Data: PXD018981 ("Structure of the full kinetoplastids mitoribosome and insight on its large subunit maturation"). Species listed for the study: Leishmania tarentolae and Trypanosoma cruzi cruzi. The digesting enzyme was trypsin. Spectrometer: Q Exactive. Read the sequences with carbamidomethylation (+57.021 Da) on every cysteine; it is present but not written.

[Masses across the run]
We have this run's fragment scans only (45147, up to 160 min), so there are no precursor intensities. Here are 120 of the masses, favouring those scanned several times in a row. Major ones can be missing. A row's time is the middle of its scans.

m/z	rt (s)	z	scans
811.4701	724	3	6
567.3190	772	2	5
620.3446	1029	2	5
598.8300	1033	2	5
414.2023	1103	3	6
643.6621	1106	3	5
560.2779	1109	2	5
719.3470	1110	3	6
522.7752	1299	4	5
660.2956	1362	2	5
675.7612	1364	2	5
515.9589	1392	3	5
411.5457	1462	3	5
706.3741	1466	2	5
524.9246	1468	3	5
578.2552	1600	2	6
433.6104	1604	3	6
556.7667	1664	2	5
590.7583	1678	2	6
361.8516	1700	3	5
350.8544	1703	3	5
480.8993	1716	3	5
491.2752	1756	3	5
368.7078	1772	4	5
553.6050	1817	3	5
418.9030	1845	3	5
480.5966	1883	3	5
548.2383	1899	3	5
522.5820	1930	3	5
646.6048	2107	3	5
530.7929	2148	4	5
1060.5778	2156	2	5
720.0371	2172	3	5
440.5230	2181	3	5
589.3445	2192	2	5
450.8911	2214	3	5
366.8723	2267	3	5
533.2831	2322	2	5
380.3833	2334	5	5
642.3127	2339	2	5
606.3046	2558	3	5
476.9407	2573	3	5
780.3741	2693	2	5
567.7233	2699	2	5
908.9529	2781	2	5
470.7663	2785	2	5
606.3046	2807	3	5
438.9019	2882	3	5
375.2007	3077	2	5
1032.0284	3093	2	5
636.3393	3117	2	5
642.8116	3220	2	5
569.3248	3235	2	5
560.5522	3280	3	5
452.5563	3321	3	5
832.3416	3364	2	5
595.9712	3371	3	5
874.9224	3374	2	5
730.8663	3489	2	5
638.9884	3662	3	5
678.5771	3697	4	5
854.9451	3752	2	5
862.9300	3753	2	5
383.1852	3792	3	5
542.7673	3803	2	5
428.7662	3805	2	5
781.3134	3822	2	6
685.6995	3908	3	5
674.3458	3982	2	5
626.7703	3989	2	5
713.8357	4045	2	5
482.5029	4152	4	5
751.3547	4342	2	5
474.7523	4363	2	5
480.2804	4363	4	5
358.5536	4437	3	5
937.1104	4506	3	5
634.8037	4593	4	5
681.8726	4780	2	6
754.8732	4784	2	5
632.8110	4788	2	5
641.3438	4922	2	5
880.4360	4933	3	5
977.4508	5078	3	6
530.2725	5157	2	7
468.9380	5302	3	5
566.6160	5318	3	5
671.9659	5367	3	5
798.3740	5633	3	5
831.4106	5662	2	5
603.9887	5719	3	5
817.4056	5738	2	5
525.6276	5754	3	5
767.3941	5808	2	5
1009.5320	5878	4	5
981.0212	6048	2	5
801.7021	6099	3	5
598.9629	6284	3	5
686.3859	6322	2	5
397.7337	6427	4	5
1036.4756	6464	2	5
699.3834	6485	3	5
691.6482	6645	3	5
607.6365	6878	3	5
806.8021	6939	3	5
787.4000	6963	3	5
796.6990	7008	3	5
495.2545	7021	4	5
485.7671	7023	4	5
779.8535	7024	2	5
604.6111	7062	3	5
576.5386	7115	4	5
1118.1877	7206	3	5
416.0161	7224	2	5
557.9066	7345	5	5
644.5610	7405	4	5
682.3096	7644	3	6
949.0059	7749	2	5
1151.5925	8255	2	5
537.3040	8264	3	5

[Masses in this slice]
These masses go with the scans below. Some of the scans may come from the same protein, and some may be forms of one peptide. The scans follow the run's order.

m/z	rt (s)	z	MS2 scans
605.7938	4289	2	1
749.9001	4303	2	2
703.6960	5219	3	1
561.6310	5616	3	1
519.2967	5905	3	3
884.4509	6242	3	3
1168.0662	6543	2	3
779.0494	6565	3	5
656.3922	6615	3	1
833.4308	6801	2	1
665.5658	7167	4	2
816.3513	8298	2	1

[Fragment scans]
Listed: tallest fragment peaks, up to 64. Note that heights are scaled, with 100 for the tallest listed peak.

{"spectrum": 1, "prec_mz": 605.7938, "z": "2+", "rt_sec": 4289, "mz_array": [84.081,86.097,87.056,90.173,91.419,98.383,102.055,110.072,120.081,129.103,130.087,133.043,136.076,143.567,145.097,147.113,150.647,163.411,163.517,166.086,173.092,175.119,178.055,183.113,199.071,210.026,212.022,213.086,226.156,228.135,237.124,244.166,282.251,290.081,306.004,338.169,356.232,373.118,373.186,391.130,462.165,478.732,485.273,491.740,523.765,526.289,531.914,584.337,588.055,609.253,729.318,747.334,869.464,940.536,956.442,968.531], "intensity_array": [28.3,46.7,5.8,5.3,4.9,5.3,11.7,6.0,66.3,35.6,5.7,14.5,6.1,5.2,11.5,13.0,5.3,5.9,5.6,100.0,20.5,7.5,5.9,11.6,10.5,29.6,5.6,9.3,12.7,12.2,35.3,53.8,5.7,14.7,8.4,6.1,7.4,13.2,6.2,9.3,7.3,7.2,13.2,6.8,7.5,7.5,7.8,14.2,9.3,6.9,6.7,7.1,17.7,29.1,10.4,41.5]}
Peak identities: y1 +F at 166.086, y2 +A at 237.124, y3 +T at 338.169, b2 +LN at 228.135, b3 +K at 356.232, b4 +E at 485.273, b5 +V at 584.337, b8-H2O^2 at 478.732, int(CET-H2O) at 373.118, int(CET) at 391.130, int(CETA) at 462.165, imm K-NH3 at 84.081, imm L/I at 86.097, imm N at 87.056, imm E at 102.055, imm F at 120.081, imm C(cam) at 133.043
Suggested sequence: LNKEVCETAF - 90%

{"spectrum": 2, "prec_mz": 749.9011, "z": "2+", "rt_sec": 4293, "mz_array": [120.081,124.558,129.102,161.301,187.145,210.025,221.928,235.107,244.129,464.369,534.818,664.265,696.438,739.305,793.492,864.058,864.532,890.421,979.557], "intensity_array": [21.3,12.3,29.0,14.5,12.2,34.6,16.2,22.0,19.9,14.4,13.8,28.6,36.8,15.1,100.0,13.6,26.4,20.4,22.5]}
Peak identities: y6 at 696.438, y7 +P at 793.492, y8 +A at 864.532, y9 +D at 979.557, b3 +GVS at 244.129, a2 at 129.102, int(SF) at 235.107, imm F at 120.081
Suggested sequence: GVSFEDAPPPKLNK - 90%

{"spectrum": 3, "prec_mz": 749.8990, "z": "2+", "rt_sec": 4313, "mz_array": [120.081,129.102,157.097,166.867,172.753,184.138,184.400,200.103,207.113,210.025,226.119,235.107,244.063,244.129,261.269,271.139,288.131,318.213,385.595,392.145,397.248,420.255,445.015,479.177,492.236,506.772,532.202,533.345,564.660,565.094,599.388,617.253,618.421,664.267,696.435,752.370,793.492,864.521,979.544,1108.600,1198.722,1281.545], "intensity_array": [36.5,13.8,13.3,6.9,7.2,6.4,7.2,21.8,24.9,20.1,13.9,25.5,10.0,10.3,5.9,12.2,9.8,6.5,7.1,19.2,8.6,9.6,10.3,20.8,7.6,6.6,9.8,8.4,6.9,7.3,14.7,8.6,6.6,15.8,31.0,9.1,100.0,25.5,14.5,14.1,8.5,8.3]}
Same precursor as scan 2 and at about the same time. Recurring here: that scan's b3, y6, y7, y8 and y9.
Peak identities: y5 at 599.388, y6 +P at 696.435, y7 +P at 793.492, y7^2 at 397.248, y8 +A at 864.521, y9 +D at 979.544, y10 +E at 1108.600, b2 +GV at 157.097, b3 +S at 244.129, b3-H2O at 226.119, b6-H2O at 617.253, a2 at 129.102, int(SF-CO) at 207.113, int(SF) at 235.107, int(FED) at 392.145, int(SFED) at 479.177, int(PPPKL) at 533.345, imm F at 120.081
Suggested sequence: GVSFEDAPPPKLNK - 99%

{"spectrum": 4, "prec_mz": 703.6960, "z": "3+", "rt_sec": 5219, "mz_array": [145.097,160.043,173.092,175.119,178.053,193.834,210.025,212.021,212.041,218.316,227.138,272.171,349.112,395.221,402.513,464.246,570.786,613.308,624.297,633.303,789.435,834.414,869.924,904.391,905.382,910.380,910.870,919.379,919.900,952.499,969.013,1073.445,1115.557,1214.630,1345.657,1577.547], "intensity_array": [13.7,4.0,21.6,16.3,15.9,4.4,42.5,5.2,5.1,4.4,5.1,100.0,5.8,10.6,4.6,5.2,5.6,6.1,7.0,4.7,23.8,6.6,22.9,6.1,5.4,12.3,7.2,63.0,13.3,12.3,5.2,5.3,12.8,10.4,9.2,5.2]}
Peak identities: y1 +R at 175.119, y6 at 789.435, y6^2 at 395.221, y7 +Y at 952.499, y8 +Y at 1115.557, y9 +V at 1214.630, y13^2 at 834.414, y14^2 +A at 869.924, y15^3 +V at 613.308, b2 +TA at 173.092, a2 at 145.097
Suggested sequence: TAVVAANHMVYYPKFNQR - 99%

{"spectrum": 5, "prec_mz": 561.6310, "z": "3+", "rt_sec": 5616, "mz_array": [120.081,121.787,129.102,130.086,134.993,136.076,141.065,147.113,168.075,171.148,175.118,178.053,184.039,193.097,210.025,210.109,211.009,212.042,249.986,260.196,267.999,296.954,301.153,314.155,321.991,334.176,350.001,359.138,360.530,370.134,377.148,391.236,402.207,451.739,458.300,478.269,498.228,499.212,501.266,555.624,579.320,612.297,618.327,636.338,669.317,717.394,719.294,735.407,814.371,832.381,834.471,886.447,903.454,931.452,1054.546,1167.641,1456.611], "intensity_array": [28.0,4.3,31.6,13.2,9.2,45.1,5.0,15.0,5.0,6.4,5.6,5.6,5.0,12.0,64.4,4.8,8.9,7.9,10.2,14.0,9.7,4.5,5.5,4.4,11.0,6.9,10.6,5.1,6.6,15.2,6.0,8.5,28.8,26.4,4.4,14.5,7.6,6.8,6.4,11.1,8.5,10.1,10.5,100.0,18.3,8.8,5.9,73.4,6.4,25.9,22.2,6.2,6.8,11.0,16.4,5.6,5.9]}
Peak identities: y1 +K at 147.113, y2 +L at 260.196, y3 +M at 391.236, y4 +S at 478.269, y5 +T at 579.320, y6 +G at 636.338, y7 +V at 735.407, y8 +V at 834.471, y10 +GY at 1054.546, y11 +I at 1167.641, y1-H2O at 129.102, y1-NH3 at 130.086, y6-H2O at 618.327, y7-H2O at 717.394, b2-H2O at 168.075, b4-H2O at 370.134, b5-H2O at 498.228, b5-NH3 at 499.212, b6-NH3 at 612.297, b7-NH3 at 669.317, b8-NH3 at 832.381, b9-NH3 at 931.452, precursor-H2O^3 at 555.624, int(IGY) at 334.176, int(GTSM) at 377.148, imm Y at 136.076
Suggested sequence: QGSDKIGYVVGTSMLK - 99%

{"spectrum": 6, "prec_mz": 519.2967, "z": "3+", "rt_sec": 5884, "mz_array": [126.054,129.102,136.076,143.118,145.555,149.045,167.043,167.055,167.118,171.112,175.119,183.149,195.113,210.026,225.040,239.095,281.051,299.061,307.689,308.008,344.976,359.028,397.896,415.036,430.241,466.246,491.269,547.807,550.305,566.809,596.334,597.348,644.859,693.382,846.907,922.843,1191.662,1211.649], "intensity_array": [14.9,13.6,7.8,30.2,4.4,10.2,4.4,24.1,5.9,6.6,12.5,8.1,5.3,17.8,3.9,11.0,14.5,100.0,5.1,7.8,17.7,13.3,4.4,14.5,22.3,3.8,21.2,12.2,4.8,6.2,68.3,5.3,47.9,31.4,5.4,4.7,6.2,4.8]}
Peak identities: y1 +R at 175.119, y5^2 at 307.689, y8^2 +FGY at 491.269, y9^2 +L at 547.807, y10 +P at 1191.662, y10^2 at 596.334, y11^2 +P at 644.859, y11^3 at 430.241, y12^2 +P at 693.382, b2 +AV at 171.112, y5-NH3 at 597.348, a2 at 143.118, int(PP-CO) at 167.118, int(PP) at 195.113, imm Y at 136.076
Suggested sequence: AVPPPLFGYPVSRR - 99%

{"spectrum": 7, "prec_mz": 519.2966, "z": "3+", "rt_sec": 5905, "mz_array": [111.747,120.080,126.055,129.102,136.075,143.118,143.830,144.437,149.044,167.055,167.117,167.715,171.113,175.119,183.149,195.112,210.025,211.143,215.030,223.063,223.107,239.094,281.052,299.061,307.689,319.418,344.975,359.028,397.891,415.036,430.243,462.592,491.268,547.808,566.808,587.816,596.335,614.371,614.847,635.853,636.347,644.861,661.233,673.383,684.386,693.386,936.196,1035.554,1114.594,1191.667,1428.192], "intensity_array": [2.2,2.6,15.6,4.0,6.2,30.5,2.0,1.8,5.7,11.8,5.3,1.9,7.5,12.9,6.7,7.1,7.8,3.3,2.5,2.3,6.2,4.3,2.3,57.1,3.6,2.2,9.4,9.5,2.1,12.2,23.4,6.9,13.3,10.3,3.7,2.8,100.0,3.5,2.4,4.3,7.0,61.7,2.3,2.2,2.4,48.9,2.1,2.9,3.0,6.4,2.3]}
The same precursor as scan 6 and at about the same time. The peaks in common include that scan's y5^2, y8^2, y9^2, y10, y10^2, y11^2, y11^3 and y12^2.
Peak identities: y1 +R at 175.119, y5 at 614.371, y5^2 at 307.689, y8^2 +FGY at 491.268, y9^2 +L at 547.808, y10 +P at 1191.667, y10^2 at 596.335, y11^2 +P at 644.861, y11^3 at 430.243, y12^2 +P at 693.386, y12^3 at 462.592, b2 +AV at 171.113, y10-NH3^2 at 587.816, y11-H2O^2 at 635.853, y11-NH3^2 at 636.347, y12-H2O^2 at 684.386, a2 at 143.118, int(PP-CO) at 167.117, int(PL-CO) at 183.149, int(PP) at 195.112, int(PL) at 211.143, imm F at 120.080, imm Y at 136.075
Suggested sequence: AVPPPLFGYPVSRR - 99%

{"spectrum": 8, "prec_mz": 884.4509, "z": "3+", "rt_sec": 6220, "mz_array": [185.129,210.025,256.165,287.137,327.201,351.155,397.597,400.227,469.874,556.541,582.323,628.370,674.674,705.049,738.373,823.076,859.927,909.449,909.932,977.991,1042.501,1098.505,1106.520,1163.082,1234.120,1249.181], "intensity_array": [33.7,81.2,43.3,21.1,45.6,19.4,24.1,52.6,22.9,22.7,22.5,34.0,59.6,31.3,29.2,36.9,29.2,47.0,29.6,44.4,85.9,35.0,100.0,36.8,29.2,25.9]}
Peak identities: y3 +QPR at 400.227, y13^2 at 738.373, y15^2 +QD at 859.927, y16^2 +V at 909.449, y17^2 +H at 977.991, y18^2 +E at 1042.501, y19^2 +Q at 1106.520, y20^2 +I at 1163.082, y22^2 +AA at 1234.120, y22^3 at 823.076, b2 +LA at 185.129, b3 +A at 256.165, b4 +A at 327.201
Suggested sequence: LAAAIQEHVQDAYRFAGPTPDQPR - 90%

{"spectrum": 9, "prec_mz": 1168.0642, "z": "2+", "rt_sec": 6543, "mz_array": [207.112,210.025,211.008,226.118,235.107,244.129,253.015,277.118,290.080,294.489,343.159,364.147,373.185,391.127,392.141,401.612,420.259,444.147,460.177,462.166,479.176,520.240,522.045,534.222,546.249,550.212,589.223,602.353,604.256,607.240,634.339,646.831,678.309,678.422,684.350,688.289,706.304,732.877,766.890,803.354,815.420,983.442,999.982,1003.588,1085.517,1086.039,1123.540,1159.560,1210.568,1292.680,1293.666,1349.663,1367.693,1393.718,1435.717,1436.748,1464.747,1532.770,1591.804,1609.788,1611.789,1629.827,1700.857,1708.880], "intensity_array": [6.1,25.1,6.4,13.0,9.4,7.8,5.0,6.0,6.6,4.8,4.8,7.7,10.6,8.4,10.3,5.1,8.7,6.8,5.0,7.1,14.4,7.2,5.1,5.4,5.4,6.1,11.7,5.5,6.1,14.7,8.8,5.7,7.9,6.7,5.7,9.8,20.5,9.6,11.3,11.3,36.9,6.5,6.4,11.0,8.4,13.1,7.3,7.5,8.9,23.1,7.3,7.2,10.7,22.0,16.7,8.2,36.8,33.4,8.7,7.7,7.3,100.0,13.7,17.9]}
Compared with scan 2, this peptide measures about 836.33 Da heavier. Recurring here: scan 2's b3. Moved by the same mass: that scan's y6 to 1532.770 (y13 here), y7 to 1629.827 (y14 here), y8 to 1700.857 (y15 here).
Peak identities: y8 at 983.442, y10 +LN at 1210.568, y12 +PK at 1435.717, y13 +P at 1532.770, y13^2 at 766.890, y14 +P at 1629.827, y14^2 at 815.420, y15 +A at 1700.857, b3 +GVS at 244.129, b5 +FE at 520.240, b7 +DA at 706.304, b8 +P at 803.354, b16 at 1708.880, b20^2 at 1085.517, y14-H2O at 1611.789, b3-H2O at 226.118, b4-H2O at 373.185, b7-H2O at 688.289, b15-H2O at 1591.804, a7 at 678.309, precursor-NH3^2 at 1159.560, int(SF-CO) at 207.112, int(SF) at 235.107, int(FE) at 277.118, int(CE) at 290.080, int(SFE) at 364.147, int(CET) at 391.127, int(FED) at 392.141, int(PPPK) at 420.259, int(CETA) at 462.166, int(SFED) at 479.176, int(PPKLNK) at 678.422
Suggested sequence: GVSFEDAPPPKLNKEVCETAF - 99%

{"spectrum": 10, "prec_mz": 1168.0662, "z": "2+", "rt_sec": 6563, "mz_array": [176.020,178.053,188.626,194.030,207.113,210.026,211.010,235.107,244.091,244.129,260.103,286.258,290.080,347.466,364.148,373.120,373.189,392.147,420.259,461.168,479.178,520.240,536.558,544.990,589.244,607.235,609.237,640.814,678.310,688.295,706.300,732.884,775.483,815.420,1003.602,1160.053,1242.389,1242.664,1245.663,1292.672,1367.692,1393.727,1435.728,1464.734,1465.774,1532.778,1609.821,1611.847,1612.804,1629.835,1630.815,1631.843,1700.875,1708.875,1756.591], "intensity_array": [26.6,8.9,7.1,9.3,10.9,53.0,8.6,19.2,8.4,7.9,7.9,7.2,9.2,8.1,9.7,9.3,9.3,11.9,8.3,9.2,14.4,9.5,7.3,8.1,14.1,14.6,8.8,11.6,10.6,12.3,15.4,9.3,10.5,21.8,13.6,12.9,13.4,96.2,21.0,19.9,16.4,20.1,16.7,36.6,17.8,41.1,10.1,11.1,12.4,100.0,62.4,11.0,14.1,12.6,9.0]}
The same precursor as scan 9 and at about the same time. Shared peaks include scan 9's b5, b7, b16, y12, y13, y14, y14^2 and y15.
Peak identities: y12 at 1435.728, y13 +P at 1532.778, y14 +P at 1629.835, y14^2 at 815.420, y15 +A at 1700.875, b3 +GVS at 244.129, b5 +FE at 520.240, b7 +DA at 706.300, b15 at 1609.821, b16 +V at 1708.875, y5-H2O at 609.237, y14-NH3 at 1612.804, b4-H2O at 373.189, b7-H2O at 688.295, a7 at 678.310, int(SFE) at 364.148, int(FED) at 392.147, int(PPPK) at 420.259, int(SFED) at 479.178
Suggested sequence: GVSFEDAPPPKLNKEVCETAF - 90%

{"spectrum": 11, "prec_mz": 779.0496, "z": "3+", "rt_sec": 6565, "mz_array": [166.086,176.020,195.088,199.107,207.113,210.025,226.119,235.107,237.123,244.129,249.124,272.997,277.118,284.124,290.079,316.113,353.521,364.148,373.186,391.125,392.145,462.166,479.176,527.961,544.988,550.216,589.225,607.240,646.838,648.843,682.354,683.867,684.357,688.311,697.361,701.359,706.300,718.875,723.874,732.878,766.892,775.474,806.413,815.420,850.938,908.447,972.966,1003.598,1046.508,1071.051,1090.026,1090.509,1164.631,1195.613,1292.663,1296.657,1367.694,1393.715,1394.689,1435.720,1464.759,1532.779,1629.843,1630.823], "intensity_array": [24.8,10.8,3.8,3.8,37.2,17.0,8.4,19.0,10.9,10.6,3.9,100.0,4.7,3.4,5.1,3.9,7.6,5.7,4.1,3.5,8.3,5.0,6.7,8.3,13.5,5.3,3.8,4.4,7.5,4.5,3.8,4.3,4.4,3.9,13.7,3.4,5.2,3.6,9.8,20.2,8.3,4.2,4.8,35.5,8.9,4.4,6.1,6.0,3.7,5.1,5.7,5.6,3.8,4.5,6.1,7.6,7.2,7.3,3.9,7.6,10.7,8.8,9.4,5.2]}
Same neutral mass as scan 10, in a different charge state and at about the same time. Shared peaks include that scan's b3, b7, y12, y13, y14 and y14^2.
Peak identities: y1 +F at 166.086, y2 +A at 237.123, y12 at 1435.720, y13 +P at 1532.779, y13^2 at 766.892, y14 +P at 1629.843, y14^2 at 815.420, y15^2 +A at 850.938, y16^2 +D at 908.447, y17^2 +E at 972.966, y18^2 +F at 1046.508, y19^2 +S at 1090.026, b3 +GVS at 244.129, b7 at 706.300, y14-H2O^2 at 806.413, b3-H2O at 226.119, b4-H2O at 373.186, int(DAP) at 284.124, int(EDA) at 316.113, int(SFE) at 364.148, int(CET) at 391.125, int(FED) at 392.145, int(CETA) at 462.166, int(SFED) at 479.176
Suggested sequence: GVSFEDAPPPKLNKEVCETAF - 99%

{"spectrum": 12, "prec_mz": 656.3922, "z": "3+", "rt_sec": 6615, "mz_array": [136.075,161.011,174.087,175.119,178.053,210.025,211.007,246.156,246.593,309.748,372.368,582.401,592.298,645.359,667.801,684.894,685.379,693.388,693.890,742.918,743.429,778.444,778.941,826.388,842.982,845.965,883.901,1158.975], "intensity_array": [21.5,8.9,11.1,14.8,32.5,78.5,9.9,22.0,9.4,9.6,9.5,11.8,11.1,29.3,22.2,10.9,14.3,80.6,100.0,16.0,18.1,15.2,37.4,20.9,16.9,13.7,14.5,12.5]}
Relative to scan 6, the neutral mass is about 411.29 Da heavier. Shared peaks include scan 6's y1 and y12^2. Shifted by that mass: scan 6's b2 to 582.401 (b6 here).
Peak identities: y1 +R at 175.119, y12^2 at 693.388, y13^2 +V at 742.918, y14^2 +A at 778.444, b6 at 582.401, imm Y at 136.075, y12^2 13C at 693.890
Suggested sequence: LGLKAVPPPLFGYPVSRR - 60% / something else - 40%

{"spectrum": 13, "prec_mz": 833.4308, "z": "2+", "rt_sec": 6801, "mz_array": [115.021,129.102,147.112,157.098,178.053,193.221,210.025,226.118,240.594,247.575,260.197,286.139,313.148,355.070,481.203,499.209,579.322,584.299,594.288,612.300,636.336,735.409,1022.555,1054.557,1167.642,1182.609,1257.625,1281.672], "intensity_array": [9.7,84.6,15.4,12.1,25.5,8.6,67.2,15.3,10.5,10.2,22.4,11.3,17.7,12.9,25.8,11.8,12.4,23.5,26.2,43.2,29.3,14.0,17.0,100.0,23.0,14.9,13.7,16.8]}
Compared with scan 5, the neutral mass is about 17.02 Da lighter. The peaks in common include scan 5's y1, y2, y5, y6, y7, y10 and y11.
Peak identities: y1 +K at 147.112, y2 +L at 260.197, y5 +TSM at 579.322, y6 +G at 636.336, y7 +V at 735.409, y10 +GYV at 1054.557, y11 +I at 1167.642, b5 at 499.209, b6 +I at 612.300, y1-H2O at 129.102, b5-H2O at 481.203, b6-H2O at 594.288, b13-H2O at 1257.625, a6 at 584.299, int(VG) at 157.098
Suggested sequence: [Gln->pyro-Glu]-QGSDKIGYVVGTSMLK - 90%

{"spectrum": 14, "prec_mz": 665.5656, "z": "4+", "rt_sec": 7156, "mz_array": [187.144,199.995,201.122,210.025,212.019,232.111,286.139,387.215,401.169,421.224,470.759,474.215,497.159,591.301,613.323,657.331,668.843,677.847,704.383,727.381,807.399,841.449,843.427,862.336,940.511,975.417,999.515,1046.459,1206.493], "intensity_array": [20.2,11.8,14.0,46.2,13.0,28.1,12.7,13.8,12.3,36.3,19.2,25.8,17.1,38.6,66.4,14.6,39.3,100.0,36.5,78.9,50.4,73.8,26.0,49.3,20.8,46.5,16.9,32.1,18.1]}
Peak identities: y3^2 +QCR at 232.111, y4 +K at 591.301, y5 +I at 704.383, y6 +H at 841.449, y6^2 at 421.224, y7 +V at 940.511, y7^2 at 470.759, y10^2 +GDL at 613.323, y11^2 +E at 677.847, y12^2 +V at 727.381, y13^2 +C at 807.399, b7 at 862.336, b8 +L at 975.417, b9 +A at 1046.459, b10 +C at 1206.493, y11-H2O^2 at 668.843, int(VEG) at 286.139, int(HDED) at 497.159
Suggested sequence: FFAHDEDLACVEGDLVHIKQCR - 99%

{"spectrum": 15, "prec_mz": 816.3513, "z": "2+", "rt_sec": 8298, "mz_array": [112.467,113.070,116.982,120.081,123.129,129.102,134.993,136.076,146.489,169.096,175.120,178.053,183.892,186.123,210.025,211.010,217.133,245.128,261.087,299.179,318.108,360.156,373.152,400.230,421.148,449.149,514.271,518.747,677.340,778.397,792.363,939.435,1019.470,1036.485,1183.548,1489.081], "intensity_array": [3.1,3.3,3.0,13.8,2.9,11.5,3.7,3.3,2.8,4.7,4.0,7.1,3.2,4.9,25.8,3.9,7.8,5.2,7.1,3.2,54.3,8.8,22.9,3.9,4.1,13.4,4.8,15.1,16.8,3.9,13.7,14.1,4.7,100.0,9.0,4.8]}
Peak identities: y1 +R at 175.120, y4 +GPA at 400.230, y5 +N at 514.271, y6 +Y at 677.340, y7 +D at 792.363, y8 +F at 939.435, y9 +P at 1036.485, y9^2 at 518.747, y10 +F at 1183.548, b2 +YN[Ammonia-loss] at 261.087, b3 +G at 318.108, b4 +M at 449.149, y9-NH3 at 1019.470, int(PA) at 169.096, int(FP-CO) at 217.133, int(FP) at 245.128, int(PFD) at 360.156, imm F at 120.081, imm Y at 136.076
Suggested sequence: YN[Ammonia-loss]GMFPFDYNGPAR - 70% / something else - 30%

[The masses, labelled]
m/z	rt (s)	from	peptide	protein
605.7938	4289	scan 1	LNKEVCETAF	Putative mitochondrial RNA binding complex 1 subunit (A0A2V2WL23)
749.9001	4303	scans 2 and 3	GVSFEDAPPPKLNK	Putative mitochondrial RNA binding complex 1 subunit (A0A2V2WL23)
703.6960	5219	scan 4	TAVVAANHMVYYPKFNQR	30s ribosomal protein S17-like protein (A0A640KTH7)
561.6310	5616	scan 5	QGSDKIGYVVGTSMLK	30s ribosomal protein S17-like protein (A0A640KTH7)
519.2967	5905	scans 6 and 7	AVPPPLFGYPVSRR	30s ribosomal protein S17-like protein (A0A640KTH7)
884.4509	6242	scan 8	LAAAIQEHVQDAYRFAGPTPDQPR	30s ribosomal protein S17-like protein (A0A640KTH7)
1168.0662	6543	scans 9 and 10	GVSFEDAPPPKLNKEVCETAF	Putative mitochondrial RNA binding complex 1 subunit (A0A2V2WL23)
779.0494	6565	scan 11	GVSFEDAPPPKLNKEVCETAF	Putative mitochondrial RNA binding complex 1 subunit (A0A2V2WL23)
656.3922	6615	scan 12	LGLKAVPPPLFGYPVSRR (uncertain)	30s ribosomal protein S17-like protein (A0A640KTH7), if the peptide is right
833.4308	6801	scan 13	[Gln->pyro-Glu]-QGSDKIGYVVGTSMLK	30s ribosomal protein S17-like protein (A0A640KTH7)
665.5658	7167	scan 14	FFAHDEDLACVEGDLVHIKQCR	30s ribosomal protein S17-like protein (A0A640KTH7)
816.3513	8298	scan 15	YN[Ammonia-loss]GMFPFDYNGPAR (uncertain)	Putative mitochondrial RNA binding complex 1 subunit (A0A2V2WL23), if the peptide is right

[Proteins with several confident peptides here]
- Scans 1, 2, 3, 9, 10 and 11: 3 peptides of Putative mitochondrial RNA binding complex 1 subunit (C3747_80g26, A0A2V2WL23, Trypanosoma cruzi). These scans cover residues 322-342 of its 342 residues. Scan 15 may belong here too.
- Scans 4, 5, 6, 7, 8, 13 and 14: 5 peptides of 30s ribosomal protein S17-like protein (LtaPh_3538600, A0A640KTH7, Leishmania tarentolae). These scans cover residues 90-123, 130-151, 181-194 and 210-233 of its 312 residues. Scan 12 may belong here too.